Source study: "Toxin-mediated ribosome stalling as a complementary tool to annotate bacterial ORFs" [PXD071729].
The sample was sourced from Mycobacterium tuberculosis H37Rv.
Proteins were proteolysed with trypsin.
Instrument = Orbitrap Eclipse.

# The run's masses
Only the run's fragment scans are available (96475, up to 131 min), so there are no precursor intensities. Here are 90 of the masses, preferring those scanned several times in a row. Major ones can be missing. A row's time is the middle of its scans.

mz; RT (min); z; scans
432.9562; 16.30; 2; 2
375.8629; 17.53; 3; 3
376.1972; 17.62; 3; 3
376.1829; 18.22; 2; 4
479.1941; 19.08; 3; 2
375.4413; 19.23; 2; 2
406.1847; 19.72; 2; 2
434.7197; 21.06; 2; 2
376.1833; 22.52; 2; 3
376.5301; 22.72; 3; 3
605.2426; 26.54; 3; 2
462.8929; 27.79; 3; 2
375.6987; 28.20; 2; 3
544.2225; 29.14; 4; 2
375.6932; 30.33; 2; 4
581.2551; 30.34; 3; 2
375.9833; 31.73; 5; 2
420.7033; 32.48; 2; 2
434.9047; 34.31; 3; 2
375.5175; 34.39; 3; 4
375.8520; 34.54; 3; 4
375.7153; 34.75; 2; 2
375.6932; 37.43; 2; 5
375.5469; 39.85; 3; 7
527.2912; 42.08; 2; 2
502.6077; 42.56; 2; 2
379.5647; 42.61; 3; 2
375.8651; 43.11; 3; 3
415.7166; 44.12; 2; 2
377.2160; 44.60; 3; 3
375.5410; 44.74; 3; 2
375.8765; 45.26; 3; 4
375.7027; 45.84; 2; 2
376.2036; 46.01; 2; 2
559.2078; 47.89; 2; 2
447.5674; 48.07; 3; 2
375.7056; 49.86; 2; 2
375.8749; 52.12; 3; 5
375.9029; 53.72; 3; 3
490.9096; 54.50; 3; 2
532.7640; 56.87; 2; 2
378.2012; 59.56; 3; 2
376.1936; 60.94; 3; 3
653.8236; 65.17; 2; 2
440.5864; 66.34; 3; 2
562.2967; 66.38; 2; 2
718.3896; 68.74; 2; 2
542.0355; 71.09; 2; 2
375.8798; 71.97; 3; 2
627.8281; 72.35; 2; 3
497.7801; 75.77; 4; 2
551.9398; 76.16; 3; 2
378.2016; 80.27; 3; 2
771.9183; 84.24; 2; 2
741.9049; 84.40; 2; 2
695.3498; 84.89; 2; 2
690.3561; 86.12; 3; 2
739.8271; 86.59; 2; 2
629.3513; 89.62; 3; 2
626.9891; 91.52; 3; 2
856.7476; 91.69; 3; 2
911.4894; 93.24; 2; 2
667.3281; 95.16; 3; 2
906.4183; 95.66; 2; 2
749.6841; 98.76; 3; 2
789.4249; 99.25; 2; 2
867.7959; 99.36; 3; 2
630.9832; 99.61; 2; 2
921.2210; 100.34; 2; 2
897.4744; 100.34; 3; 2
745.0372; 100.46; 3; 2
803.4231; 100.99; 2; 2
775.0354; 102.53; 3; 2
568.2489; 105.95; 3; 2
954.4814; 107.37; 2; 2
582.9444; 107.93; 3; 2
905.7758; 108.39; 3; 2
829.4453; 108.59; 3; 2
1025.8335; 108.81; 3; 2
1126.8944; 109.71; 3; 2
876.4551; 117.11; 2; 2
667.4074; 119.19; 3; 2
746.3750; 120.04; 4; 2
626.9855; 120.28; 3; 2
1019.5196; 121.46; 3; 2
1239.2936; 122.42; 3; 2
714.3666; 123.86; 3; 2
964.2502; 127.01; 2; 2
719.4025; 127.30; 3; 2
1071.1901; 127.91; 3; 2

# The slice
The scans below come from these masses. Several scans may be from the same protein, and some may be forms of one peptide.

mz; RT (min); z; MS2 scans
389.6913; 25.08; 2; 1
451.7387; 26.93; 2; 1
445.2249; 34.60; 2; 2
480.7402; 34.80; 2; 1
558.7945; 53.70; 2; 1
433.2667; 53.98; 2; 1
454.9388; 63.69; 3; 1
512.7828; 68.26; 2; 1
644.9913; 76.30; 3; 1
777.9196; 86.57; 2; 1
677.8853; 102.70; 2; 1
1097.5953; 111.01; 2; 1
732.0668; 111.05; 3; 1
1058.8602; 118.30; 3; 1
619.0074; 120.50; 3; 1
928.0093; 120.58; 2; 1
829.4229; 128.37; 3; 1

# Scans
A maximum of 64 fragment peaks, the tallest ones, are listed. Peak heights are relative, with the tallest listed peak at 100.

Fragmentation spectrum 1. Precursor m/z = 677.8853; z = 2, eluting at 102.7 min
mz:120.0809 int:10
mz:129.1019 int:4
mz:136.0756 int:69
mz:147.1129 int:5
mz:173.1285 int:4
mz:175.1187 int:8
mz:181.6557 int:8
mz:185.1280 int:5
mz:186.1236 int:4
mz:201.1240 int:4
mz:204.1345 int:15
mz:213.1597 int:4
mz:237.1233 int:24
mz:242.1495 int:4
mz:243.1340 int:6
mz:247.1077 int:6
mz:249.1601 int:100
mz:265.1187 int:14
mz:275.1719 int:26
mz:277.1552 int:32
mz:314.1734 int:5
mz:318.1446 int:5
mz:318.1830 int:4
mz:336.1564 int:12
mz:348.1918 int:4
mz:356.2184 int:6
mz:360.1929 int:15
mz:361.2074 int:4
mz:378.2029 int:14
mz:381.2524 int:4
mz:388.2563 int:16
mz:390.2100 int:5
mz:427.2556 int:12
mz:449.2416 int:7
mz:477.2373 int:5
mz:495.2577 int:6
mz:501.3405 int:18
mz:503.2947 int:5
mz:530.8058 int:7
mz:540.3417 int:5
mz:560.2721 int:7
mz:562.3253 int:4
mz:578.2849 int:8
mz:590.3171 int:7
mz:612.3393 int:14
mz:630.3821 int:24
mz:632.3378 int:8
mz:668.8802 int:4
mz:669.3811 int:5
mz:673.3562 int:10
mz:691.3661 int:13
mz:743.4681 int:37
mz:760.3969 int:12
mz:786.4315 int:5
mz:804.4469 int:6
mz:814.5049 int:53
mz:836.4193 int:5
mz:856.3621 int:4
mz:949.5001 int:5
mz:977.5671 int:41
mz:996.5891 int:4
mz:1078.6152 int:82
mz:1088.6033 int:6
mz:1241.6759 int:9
Shortlist:
* LYTYALELIAGK: secure, 99%
Source protein: Putative cytochrome P450 126 (cyp126, P9WPN9)
Interpreted peaks:
mz,ion
129.10,y1-H2O
136.08,immonium Y
147.11,y1
185.13,int. AL
186.12,y2-H2O
204.13,y2
237.12,int. YT-CO
242.15,int. IAG
243.13,int. LE
247.11,int. YT-H2O
249.16,a2
265.12,int. YT
275.17,y3
277.16,b2
314.17,int. ALE
318.14,int. TYA-H2O
336.16,int. TYA
348.19,int. YAL
356.22,int. LEL
360.19,b3-H2O
378.20,b3
388.26,y4
427.26,int. ALEL
449.24,int. TYAL
477.24,int. YALE
501.34,y5
530.81,y10-H2O^2
612.34,y11-H2O^2
630.38,y6
668.88,precursor-H2O^2
669.38,precursor-H2O^2 isotope
743.47,y7
814.50,y8
836.42,b7-H2O
949.50,b8-H2O
977.57,y9
1078.62,y10
1241.68,y11
Apparently also in the isolation window: NHYPDDIEATIQEITGGR [z=3] - y1 175.12, y4 390.21, y5 503.29, y6 632.34, y7 760.40

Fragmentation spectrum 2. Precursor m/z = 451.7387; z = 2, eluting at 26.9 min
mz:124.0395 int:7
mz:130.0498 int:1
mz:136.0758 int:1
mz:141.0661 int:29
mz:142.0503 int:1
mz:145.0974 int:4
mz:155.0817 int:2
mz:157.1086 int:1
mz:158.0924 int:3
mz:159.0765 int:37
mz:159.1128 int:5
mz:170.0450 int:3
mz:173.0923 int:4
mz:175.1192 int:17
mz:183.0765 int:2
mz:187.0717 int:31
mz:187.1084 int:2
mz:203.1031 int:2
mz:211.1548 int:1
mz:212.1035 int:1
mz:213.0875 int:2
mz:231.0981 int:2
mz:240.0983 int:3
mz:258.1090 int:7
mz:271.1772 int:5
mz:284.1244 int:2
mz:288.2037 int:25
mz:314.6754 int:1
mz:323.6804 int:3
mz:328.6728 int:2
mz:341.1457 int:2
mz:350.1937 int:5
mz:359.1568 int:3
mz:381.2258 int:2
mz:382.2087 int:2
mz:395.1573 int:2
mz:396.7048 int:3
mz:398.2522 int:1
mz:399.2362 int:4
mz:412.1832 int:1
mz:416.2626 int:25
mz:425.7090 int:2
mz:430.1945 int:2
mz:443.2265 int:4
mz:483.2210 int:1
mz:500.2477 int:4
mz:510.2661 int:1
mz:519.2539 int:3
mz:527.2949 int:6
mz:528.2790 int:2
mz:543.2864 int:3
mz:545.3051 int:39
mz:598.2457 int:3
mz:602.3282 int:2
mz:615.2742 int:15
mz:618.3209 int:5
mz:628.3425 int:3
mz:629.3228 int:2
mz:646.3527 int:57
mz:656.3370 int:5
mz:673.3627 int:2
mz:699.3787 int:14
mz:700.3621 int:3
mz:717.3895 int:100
Shortlist:
* RVEDDLR: probable, 90%
Source protein: Putative cytochrome P450 126 (cyp126, P9WPN9)
Interpreted peaks:
mz,ion
157.11,y1-H2O
158.09,y1-NH3
175.12,y1
271.18,y2-NH3
288.20,y2
443.23,precursor-NH3^2
483.22,b4-NH3
500.25,b4
598.25,b5-NH3
615.27,b5
Apparently also in the isolation window: GEATEQLR [z=2] - b2 187.07, b3 258.11, b4 359.16, y3 416.26, y4 545.31, y5 646.35, y6 717.39

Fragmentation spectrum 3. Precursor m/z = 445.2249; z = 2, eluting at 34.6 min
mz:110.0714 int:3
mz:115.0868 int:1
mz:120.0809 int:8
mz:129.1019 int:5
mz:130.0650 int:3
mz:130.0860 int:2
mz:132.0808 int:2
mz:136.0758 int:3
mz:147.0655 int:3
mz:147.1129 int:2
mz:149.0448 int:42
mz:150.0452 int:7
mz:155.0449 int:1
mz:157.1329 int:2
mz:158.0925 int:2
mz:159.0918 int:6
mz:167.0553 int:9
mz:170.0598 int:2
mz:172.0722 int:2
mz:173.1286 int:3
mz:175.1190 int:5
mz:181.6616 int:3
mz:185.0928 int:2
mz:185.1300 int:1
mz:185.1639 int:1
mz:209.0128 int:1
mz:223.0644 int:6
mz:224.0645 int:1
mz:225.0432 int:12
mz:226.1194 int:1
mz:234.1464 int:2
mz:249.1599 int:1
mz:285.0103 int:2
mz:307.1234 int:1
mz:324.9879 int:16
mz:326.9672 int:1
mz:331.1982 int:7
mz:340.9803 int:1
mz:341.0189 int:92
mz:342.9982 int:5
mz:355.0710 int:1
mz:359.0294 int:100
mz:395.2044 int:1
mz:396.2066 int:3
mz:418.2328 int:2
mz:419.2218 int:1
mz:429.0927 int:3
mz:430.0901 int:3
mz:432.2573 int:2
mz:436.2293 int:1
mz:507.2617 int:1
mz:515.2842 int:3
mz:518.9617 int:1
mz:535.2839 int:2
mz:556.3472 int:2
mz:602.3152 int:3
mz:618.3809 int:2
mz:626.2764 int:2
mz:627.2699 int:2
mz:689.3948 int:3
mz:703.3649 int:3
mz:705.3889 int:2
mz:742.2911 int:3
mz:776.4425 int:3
Shortlist:
* WTSPSPSK: probable, 90%
Source protein: Putative cytochrome P450 126 (cyp126, P9WPN9)
Interpreted peaks:
mz,ion
129.10,y1-H2O
130.09,y1-NH3
147.11,y1
159.09,immonium W
234.15,y2
331.20,y3
418.23,y4
515.28,y5
602.32,y6
703.36,y7

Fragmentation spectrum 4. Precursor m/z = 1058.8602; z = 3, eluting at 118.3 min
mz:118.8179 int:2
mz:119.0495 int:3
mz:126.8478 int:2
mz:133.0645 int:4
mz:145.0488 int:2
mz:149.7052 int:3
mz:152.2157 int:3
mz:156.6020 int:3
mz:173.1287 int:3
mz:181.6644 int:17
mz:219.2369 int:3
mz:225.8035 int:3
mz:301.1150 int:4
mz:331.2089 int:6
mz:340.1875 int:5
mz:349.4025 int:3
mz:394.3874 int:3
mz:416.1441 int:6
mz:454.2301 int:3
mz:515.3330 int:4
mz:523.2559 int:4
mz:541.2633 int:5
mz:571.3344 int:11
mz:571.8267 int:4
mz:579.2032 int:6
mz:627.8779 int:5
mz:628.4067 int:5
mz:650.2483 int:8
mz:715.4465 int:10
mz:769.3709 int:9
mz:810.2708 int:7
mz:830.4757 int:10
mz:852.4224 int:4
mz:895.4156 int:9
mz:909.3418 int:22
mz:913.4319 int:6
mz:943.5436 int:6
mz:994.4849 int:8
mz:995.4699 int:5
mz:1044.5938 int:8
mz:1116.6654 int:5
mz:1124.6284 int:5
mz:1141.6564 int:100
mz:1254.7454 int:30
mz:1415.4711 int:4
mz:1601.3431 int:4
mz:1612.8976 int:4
Shortlist:
* DGGADYAC(cam)VPIENSIDGSVLPTLDSLAIGVR: secure, 99%
Source protein: Prephenate dehydratase (pheA, P9WIC3)
Interpreted peaks:
mz,ion
301.12,b4
331.21,y3
340.19,int. PIE
416.14,b5
454.23,int. PIEN
515.33,y5
541.26,int. PIENS
571.33,y11^2
579.20,b6
627.88,y12^2
628.41,y6
650.25,b7
715.45,y7
810.27,b8
830.48,y8
909.34,b9
943.54,y9
1044.59,y10
1124.63,y11-NH3
1141.66,y11
1254.75,y12
1612.90,y16

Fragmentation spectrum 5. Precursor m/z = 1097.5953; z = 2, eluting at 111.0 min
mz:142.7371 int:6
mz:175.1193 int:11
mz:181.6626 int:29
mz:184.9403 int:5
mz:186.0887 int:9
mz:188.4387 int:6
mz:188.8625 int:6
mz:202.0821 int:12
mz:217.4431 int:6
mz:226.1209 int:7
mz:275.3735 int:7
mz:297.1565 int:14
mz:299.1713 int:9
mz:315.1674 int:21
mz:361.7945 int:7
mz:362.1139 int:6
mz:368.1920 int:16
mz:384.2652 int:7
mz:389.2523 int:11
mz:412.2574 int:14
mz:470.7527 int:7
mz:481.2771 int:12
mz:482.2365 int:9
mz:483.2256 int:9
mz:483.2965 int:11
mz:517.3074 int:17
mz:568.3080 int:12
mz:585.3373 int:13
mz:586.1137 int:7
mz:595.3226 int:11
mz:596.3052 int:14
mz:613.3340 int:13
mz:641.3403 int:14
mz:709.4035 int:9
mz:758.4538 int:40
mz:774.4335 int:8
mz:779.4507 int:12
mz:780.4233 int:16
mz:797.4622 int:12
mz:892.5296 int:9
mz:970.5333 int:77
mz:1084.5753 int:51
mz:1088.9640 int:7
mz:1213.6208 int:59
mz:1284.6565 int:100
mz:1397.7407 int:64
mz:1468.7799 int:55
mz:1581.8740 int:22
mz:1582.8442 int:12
Shortlist:
* NSIAGGLLALAENPDQLQTLR: secure, 99%
Source protein: Putative cytochrome P450 126 (cyp126, P9WPN9)
Interpreted peaks:
mz,ion
175.12,y1
186.09,int. AGG
202.08,b2
297.16,b3-H2O
299.17,int. IAGG
315.17,b3
368.19,b4-H2O
389.25,y3
482.24,b6-H2O
483.23,b6-NH3
517.31,y4
585.34,a7
595.32,b7-H2O
596.31,b7-NH3
613.33,b7
758.45,y6
779.45,b9-H2O
780.42,b9-NH3
892.53,b10-H2O
970.53,y8
1084.58,y9
1213.62,y10
1284.66,y11
1397.74,y12
1468.78,y13
1581.87,y14

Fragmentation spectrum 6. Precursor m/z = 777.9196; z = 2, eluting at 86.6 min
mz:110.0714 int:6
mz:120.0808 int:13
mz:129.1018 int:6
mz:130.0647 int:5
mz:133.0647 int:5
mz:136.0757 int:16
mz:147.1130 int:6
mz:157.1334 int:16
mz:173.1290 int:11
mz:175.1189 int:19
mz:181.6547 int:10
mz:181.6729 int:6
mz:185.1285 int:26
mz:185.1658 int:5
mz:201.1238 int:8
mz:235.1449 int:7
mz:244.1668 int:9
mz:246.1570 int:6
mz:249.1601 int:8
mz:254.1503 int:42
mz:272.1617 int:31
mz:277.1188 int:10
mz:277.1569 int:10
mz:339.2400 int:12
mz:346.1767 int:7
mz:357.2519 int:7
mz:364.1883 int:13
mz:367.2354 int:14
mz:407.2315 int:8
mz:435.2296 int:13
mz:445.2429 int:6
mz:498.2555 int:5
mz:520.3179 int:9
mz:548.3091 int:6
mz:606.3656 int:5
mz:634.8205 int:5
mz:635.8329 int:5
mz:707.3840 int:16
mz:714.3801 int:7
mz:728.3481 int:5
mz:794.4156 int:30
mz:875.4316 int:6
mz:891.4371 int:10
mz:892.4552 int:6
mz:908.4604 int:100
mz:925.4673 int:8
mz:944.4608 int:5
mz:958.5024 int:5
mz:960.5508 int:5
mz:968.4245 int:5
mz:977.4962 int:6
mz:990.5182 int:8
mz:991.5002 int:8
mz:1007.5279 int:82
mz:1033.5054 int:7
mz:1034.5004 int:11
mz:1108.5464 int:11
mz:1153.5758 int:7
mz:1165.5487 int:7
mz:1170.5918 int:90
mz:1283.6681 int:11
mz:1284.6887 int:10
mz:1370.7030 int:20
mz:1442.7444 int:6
Shortlist:
* IASLYVNSFNTVAR: secure, 99%
Source protein: GCN5-related N-acetyltransferase (Rv2867c, I6XFI7)
Interpreted peaks:
mz,ion
120.08,immonium F
136.08,immonium Y
157.13,a2
173.13,int. SL-CO
175.12,y1
185.13,b2
201.12,int. SL
244.17,a3
246.16,y2
249.16,int. LY-CO
254.15,b3-H2O
272.16,b3
277.16,int. LY
346.18,int. SLY-H2O
364.19,int. SLY
367.24,b4-H2O
548.31,b5
707.38,y6
794.42,y7
891.44,y8-NH3
908.46,y8
1007.53,y9
1170.59,y10
1283.67,y11
1370.70,y12

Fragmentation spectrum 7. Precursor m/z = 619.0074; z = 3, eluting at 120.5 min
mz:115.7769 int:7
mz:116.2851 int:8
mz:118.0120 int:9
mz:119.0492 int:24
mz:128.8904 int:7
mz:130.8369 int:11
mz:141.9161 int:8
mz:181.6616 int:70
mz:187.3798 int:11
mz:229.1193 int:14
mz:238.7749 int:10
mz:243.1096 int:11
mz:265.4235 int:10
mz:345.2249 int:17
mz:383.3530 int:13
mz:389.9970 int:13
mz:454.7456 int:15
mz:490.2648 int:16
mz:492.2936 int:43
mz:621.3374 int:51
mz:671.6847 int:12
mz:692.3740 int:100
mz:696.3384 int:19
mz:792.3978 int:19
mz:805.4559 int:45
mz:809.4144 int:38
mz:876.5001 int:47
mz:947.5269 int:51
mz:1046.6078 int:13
Shortlist:
* IDNQPGALVAALAEFGIR: secure, 99%
Source protein: Prephenate dehydratase (pheA, P9WIC3)
Interpreted peaks:
mz,ion
229.12,b2
243.11,int. NQ
345.22,y3
492.29,y4
621.34,y5
692.37,y6
696.34,b7
792.40,b8-NH3
805.46,y7
809.41,b8
876.50,y8
947.53,y9
1046.61,y10

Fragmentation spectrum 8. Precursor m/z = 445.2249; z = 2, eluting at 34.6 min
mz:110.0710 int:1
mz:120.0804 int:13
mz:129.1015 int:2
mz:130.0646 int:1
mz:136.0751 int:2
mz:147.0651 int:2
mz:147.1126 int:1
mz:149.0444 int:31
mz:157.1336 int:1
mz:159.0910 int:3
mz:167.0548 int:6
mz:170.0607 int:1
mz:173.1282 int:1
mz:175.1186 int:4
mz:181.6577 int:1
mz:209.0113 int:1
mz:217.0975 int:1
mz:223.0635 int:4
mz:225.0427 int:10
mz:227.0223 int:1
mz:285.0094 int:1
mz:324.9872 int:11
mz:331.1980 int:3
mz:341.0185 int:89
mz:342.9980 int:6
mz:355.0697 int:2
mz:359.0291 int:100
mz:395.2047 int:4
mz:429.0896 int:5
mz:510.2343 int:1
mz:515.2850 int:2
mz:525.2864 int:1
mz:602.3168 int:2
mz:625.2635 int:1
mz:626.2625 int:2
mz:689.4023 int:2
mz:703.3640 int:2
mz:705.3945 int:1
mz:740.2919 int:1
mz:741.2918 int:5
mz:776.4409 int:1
The same precursor as scan 3 and at about the same time. The peaks in common include that scan's y1, y3, y5, y6 and y7.
Shortlist:
* WTSPSPSK: probable, 90%
Source protein: Putative cytochrome P450 126 (cyp126, P9WPN9)
Interpreted peaks:
mz,ion
129.10,y1-H2O
147.11,y1
159.09,immonium W
331.20,y3
515.29,y5
602.32,y6
703.36,y7
Apparently also in the isolation window: FDDDYGR [z=2] - y1 175.12, y3 395.20, y4 510.23, y5 625.26, y6 740.29

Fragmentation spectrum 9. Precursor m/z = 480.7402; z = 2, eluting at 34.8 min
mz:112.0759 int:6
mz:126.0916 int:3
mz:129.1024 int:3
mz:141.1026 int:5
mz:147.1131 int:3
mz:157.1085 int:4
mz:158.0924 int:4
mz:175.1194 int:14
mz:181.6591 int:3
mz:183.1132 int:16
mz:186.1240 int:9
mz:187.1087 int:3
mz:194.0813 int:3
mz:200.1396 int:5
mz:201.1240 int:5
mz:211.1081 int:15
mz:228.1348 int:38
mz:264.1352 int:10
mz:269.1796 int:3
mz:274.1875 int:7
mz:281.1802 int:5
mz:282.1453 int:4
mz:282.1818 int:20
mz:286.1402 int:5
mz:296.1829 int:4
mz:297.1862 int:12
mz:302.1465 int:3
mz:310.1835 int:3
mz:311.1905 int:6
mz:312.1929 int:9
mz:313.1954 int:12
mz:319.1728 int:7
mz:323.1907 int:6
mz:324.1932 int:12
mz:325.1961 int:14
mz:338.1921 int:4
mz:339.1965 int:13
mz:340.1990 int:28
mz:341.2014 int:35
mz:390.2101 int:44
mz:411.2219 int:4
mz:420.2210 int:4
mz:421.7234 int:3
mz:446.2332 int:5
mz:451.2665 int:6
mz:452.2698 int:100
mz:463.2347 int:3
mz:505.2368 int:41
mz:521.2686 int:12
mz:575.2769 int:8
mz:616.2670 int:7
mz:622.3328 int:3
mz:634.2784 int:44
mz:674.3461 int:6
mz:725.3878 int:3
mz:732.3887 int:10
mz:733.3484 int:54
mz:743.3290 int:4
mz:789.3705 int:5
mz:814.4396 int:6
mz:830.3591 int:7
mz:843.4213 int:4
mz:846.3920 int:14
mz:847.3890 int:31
Shortlist:
* LNVEDAGSR: secure, 99%
Source protein: Putative cytochrome P450 126 (cyp126, P9WPN9)
Interpreted peaks:
mz,ion
157.11,y1-H2O
158.09,y1-NH3
175.12,y1
200.14,a2
211.11,b2-NH3
228.13,b2
302.15,y3-NH3
319.17,y3
390.21,y4
505.24,y5
616.27,y6-H2O
634.28,y6
733.35,y7
830.36,y8-NH3
847.39,y8
Apparently also in the isolation window: IGDVEAAER [z=2] - b3 286.14, y4 446.23, y5 575.28, y6 674.35, y7 789.37, y8 846.39

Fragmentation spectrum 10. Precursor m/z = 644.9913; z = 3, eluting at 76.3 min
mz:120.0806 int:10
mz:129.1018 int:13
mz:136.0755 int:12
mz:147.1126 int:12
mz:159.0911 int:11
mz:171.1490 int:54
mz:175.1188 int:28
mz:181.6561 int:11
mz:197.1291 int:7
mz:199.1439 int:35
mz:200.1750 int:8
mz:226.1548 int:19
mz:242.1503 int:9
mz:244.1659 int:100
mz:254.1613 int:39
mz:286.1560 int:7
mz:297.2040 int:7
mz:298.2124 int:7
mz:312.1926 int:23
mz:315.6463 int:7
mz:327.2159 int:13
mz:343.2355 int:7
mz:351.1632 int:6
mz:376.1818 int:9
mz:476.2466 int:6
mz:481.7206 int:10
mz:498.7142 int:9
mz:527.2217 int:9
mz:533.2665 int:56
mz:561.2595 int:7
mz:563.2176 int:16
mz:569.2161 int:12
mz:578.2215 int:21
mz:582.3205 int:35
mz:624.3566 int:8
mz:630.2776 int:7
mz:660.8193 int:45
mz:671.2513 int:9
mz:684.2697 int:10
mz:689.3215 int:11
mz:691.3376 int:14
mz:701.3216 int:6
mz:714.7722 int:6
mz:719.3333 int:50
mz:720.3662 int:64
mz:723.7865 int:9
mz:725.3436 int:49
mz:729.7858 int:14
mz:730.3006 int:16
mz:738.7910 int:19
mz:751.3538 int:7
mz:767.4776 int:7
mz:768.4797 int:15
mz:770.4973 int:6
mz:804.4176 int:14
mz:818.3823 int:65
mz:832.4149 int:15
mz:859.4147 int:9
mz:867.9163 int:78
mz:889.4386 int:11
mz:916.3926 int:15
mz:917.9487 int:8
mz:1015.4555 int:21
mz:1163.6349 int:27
Shortlist:
* VVVWEGSANRDPSVFDR: probable, 90%
Source protein: Putative cytochrome P450 126 (cyp126, P9WPN9)
Interpreted peaks:
mz,ion
120.08,immonium F
159.09,immonium W
171.15,a2
175.12,y1
199.14,b2
298.21,b3
660.82,y12^2
720.37,y6
725.34,y13^2
818.38,y14^2
867.92,y15^2

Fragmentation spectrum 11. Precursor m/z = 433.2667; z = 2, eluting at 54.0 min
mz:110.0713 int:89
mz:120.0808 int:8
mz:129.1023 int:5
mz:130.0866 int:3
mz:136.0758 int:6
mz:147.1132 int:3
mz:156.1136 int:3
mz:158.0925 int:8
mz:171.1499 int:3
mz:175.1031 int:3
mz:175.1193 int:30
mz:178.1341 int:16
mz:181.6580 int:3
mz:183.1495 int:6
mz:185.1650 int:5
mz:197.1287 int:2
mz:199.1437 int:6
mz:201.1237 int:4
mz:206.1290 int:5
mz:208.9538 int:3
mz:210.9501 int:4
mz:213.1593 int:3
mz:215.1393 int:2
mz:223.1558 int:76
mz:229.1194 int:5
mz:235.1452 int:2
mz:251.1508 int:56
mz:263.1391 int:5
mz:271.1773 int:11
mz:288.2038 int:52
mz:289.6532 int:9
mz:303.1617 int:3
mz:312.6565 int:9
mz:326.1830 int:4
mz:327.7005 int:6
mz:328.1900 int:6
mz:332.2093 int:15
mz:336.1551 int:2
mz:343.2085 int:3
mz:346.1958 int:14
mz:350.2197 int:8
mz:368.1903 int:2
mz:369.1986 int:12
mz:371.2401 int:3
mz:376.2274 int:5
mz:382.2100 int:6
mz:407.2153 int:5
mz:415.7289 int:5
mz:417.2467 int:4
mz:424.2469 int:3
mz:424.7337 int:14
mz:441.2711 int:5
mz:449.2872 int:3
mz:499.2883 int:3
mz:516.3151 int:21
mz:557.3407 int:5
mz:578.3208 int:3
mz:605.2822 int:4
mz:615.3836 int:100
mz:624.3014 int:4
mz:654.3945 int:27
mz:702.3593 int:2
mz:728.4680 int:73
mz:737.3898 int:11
Shortlist:
* HLVVELR: secure, 99%
Source protein: Putative cytochrome P450 126 (cyp126, P9WPN9)
Interpreted peaks:
mz,ion
110.07,immonium H
158.09,y1-NH3
171.15,int. VV-CO
175.12,y1
185.17,int. LV-CO
199.14,int. VV
201.12,int. VE-CO
213.16,int. LV
223.16,a2
229.12,int. VE
251.15,b2
271.18,y2-NH3
288.20,y2
328.19,int. VVE
332.21,b3-H2O
350.22,b3
417.25,y3
441.27,int. LVVE
449.29,b4
499.29,y4-NH3
516.32,y4
615.38,y5
728.47,y6

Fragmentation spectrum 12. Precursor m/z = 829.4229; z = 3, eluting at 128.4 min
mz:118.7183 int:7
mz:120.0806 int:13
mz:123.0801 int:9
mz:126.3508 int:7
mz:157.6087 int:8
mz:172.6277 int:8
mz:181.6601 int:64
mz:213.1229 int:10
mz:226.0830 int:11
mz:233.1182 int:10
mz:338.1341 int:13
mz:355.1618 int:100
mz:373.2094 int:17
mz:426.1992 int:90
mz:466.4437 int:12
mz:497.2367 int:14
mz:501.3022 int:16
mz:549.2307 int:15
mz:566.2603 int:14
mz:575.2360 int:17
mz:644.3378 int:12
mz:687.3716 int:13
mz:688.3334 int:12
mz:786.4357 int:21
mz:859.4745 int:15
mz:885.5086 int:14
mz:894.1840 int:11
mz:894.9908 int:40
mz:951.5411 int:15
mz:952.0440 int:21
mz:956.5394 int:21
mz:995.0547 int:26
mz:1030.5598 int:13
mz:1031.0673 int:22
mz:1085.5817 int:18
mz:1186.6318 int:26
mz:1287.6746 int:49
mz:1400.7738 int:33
Shortlist: no peptide assigned

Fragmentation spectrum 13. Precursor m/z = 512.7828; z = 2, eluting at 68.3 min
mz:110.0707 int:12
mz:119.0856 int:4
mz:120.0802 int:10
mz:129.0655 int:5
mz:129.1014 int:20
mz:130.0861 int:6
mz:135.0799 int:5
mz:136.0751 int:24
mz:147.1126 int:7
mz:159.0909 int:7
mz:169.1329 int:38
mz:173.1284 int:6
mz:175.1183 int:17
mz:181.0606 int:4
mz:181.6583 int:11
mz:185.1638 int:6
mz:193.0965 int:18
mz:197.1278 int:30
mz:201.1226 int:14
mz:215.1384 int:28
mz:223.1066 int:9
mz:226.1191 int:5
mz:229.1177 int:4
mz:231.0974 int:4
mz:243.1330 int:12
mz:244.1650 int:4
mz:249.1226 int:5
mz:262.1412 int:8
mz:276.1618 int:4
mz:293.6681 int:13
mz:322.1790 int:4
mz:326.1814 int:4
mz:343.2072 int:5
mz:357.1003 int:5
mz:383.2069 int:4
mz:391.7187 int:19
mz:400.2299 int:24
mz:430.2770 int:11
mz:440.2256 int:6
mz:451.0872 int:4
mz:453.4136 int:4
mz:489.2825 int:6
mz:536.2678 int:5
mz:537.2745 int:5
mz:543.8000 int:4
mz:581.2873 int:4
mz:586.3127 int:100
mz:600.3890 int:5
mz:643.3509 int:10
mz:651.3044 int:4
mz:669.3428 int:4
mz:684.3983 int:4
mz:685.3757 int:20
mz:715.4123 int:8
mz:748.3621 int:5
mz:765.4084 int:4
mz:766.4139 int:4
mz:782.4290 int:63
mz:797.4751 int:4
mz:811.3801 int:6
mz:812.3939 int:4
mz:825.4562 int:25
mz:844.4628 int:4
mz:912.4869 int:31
Shortlist:
* LEPVWGPAR: secure, 99%
Source protein: GCN5-related N-acetyltransferase (Rv2867c, I6XFI7)
Interpreted peaks:
mz,ion
159.09,immonium W
169.13,int. PV-CO
175.12,y1
197.13,int. PV
215.14,a2
226.12,int. GPA
243.13,b2
322.18,b3-H2O
326.18,y3-NH3
343.21,y3
383.21,y4-NH3
391.72,y7^2
400.23,y4
440.23,int. PVWG
586.31,y5
685.38,y6
765.41,y7-NH3
782.43,y7

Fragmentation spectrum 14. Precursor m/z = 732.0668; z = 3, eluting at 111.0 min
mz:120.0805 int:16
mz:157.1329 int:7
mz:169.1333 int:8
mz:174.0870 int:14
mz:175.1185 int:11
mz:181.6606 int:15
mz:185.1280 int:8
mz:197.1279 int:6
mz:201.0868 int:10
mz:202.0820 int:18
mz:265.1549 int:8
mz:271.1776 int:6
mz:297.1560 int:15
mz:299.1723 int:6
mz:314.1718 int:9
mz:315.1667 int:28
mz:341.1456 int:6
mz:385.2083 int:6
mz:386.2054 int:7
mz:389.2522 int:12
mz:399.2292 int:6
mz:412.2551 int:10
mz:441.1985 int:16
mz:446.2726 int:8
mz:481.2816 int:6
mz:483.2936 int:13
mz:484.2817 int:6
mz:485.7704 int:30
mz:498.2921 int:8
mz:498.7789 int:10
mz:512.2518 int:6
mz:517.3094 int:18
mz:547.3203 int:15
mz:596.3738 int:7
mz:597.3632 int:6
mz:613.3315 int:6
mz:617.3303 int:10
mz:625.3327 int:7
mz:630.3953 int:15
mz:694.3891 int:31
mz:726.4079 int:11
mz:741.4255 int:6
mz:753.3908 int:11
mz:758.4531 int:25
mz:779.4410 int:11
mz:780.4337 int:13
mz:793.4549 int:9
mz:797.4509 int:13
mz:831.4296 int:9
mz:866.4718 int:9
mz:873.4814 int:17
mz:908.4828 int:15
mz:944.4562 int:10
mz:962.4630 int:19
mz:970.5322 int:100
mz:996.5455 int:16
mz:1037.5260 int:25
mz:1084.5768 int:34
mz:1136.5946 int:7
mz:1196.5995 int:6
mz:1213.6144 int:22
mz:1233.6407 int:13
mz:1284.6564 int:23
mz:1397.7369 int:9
The same neutral mass as scan 5, at another charge and at about the same time. Shared peaks include scan 5's y3, y4, y6, y8, y9, y10, y11 and y12.
Shortlist:
* NSIAGGLLALAENPDQLQTLR: secure, 99%
Source protein: Putative cytochrome P450 126 (cyp126, P9WPN9)
Interpreted peaks:
mz,ion
157.13,int. IA-CO
174.09,a2
175.12,y1
185.13,int. IA
201.09,int. AE
202.08,b2
271.18,y2-NH3
297.16,b3-H2O
299.17,int. IAGG
314.17,int. LAE
315.17,b3
341.15,int. ENP
385.21,int. ALAE
386.21,b4
389.25,y3
485.77,y8^2
517.31,y4
613.33,b7
630.40,y5
726.41,b8
741.43,y6-NH3
758.45,y6
779.44,b9-H2O
780.43,b9-NH3
797.45,b9
873.48,y7
970.53,y8
1084.58,y9
1196.60,y10-NH3
1213.61,y10
1284.66,y11
1397.74,y12

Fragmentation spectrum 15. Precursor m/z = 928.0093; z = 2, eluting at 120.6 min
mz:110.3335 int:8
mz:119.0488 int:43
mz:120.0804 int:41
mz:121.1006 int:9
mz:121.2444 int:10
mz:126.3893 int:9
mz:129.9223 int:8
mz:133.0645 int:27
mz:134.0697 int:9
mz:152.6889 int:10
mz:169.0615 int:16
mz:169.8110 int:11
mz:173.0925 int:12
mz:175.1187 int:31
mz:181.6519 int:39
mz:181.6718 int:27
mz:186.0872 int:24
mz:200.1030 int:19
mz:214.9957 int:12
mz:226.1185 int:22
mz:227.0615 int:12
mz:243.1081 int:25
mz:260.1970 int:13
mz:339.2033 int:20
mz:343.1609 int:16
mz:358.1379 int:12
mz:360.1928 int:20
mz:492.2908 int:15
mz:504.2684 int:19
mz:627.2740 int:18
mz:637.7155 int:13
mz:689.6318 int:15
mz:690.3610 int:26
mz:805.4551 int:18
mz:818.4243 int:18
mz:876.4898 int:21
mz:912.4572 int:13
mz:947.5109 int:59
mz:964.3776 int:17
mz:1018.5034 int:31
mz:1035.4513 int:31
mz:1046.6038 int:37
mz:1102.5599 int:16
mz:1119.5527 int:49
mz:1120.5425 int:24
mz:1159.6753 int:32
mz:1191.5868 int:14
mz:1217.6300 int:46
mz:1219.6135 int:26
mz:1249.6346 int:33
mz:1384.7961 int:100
Same neutral mass as scan 7, in a different charge state and at about the same time. Recurring here: scan 7's y4, y7, y8 and y10.
Shortlist:
* IDNQPGALVAALAEFGIR: probable, 90%
Source protein: Prephenate dehydratase (pheA, P9WIC3)
Interpreted peaks:
mz,ion
120.08,immonium F
175.12,y1
226.12,int. PGA
339.20,int. PGAL
343.16,b3
358.14,int. DNQ
492.29,y4
805.46,y7
876.49,y8
1046.60,y10
1159.68,y11
1217.63,b13-NH3
1384.80,y14

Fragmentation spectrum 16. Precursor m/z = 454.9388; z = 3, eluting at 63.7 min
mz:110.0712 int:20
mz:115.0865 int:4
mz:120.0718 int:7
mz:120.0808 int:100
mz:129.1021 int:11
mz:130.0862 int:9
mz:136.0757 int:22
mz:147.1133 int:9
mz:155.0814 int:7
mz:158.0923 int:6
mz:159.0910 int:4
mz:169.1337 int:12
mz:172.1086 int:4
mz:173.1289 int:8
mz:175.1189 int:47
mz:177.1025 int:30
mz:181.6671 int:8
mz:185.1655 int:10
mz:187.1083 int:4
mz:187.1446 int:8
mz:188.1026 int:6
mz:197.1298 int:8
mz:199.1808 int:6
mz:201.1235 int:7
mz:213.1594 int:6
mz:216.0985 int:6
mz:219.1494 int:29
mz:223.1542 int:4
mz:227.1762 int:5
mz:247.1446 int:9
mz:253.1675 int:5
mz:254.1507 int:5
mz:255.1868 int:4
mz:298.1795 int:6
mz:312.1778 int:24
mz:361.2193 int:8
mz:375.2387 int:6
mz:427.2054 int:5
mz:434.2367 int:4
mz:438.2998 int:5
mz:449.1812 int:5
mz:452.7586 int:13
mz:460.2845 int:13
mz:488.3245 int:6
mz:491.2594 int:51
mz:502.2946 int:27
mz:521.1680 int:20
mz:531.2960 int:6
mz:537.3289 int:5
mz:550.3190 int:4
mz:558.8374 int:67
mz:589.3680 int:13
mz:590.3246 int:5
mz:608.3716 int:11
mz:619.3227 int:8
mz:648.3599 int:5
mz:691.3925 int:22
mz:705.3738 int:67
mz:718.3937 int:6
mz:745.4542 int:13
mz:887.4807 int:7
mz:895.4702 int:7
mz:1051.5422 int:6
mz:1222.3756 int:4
Shortlist:
* FVLVGRPGPPPAR: secure, 99%
Source protein: Prephenate dehydratase (pheA, P9WIC3)
Interpreted peaks:
mz,ion
120.08,immonium F
158.09,y1-NH3
172.11,y3^2
175.12,y1
219.15,a2
247.14,b2
452.76,y9^2
502.29,y10^2
558.84,y11^2
608.37,y12^2
691.39,y7
887.48,y9-NH3

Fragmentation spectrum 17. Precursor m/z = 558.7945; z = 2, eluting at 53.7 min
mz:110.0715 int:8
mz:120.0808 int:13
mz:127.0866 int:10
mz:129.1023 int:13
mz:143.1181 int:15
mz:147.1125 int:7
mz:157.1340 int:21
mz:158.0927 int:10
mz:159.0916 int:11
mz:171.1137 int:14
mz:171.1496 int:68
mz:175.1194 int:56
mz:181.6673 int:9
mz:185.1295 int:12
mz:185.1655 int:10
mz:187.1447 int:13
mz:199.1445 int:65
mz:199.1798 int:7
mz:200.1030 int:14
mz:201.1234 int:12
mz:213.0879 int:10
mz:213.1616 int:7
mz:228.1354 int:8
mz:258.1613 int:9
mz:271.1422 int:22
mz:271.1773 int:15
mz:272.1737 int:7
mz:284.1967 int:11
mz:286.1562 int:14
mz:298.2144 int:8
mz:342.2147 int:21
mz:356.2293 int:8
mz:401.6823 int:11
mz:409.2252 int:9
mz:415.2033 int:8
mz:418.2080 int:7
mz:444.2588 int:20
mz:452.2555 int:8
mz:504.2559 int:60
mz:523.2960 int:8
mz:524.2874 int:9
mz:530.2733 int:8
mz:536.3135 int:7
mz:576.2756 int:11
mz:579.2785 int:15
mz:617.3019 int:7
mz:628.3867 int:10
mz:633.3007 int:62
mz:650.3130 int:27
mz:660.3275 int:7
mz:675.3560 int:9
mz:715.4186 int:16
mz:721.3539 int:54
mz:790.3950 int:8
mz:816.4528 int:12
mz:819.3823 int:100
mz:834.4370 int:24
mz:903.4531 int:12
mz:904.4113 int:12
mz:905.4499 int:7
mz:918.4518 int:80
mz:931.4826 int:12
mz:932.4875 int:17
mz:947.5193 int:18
Relative to scan 10, the neutral mass is about 816.38 Da lighter. Shared peaks include scan 10's b2, b3 and y1.
Shortlist:
* VVVWEGSANR: secure, 99%
Source protein: Putative cytochrome P450 126 (cyp126, P9WPN9)
Interpreted peaks:
mz,ion
158.09,y1-NH3
159.09,immonium W
171.15,a2
175.12,y1
199.14,b2
258.16,int. VW-CO
286.16,int. VW
298.21,b3
401.68,y7-NH3^2
415.20,int. VWE
504.26,y5
633.30,y6
819.38,y7
918.45,y8
Apparently also in the isolation window: AVLLAASESTR [z=2] - b2 171.11, b3 284.20, y5 579.28, y6 650.31, y7 721.35, y8 834.44, y9 947.52

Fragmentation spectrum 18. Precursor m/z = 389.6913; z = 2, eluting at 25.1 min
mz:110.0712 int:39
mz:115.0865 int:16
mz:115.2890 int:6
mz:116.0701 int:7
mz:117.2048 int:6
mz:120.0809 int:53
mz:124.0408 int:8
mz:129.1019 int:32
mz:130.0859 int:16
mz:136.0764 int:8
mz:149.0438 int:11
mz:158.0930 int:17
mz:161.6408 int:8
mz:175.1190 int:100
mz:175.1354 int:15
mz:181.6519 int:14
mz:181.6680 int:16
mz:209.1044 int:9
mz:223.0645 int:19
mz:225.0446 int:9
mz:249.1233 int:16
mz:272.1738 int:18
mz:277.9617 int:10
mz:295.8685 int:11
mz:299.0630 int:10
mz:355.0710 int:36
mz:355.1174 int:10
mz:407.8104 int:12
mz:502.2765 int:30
Shortlist: unidentified

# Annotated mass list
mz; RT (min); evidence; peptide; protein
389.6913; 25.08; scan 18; unknown; -
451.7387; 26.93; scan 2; RVEDDLR; cyp126
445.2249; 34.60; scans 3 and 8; WTSPSPSK; cyp126
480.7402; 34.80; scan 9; LNVEDAGSR; cyp126
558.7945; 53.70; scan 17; VVVWEGSANR; cyp126
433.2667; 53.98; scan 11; HLVVELR; cyp126
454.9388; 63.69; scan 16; FVLVGRPGPPPAR; pheA
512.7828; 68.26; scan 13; LEPVWGPAR; GCN5-related N-acetyltransferase (I6XFI7)
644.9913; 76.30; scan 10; VVVWEGSANRDPSVFDR; cyp126
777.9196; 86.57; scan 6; IASLYVNSFNTVAR; GCN5-related N-acetyltransferase (I6XFI7)
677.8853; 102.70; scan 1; LYTYALELIAGK; cyp126
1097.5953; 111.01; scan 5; NSIAGGLLALAENPDQLQTLR; cyp126
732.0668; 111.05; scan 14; NSIAGGLLALAENPDQLQTLR; cyp126
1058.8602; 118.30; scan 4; DGGADYAC(cam)VPIENSIDGSVLPTLDSLAIGVR; pheA
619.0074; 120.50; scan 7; IDNQPGALVAALAEFGIR; pheA
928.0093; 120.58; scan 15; IDNQPGALVAALAEFGIR; pheA
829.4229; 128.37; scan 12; unknown; -

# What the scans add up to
- Scans 1, 2, 3, 5, 8, 9, 10, 11, 14 and 17: 8 peptides of Putative cytochrome P450 126 (cyp126, P9WPN9). These scans cover residues 121-127, 193-213, 260-280, 296-303, 324-340 and 406-412 of its 414 residues.
- Scans 4, 7, 15 and 16: 3 peptides of Prephenate dehydratase (pheA, P9WIC3). These scans cover residues 52-82, 184-196 and 208-225 of its 321 residues.
- Scans 6 and 13: 2 peptides of GCN5-related N-acetyltransferase (Rv2867c, I6XFI7). These scans cover residues 114-122 and 251-264 of its 284 residues.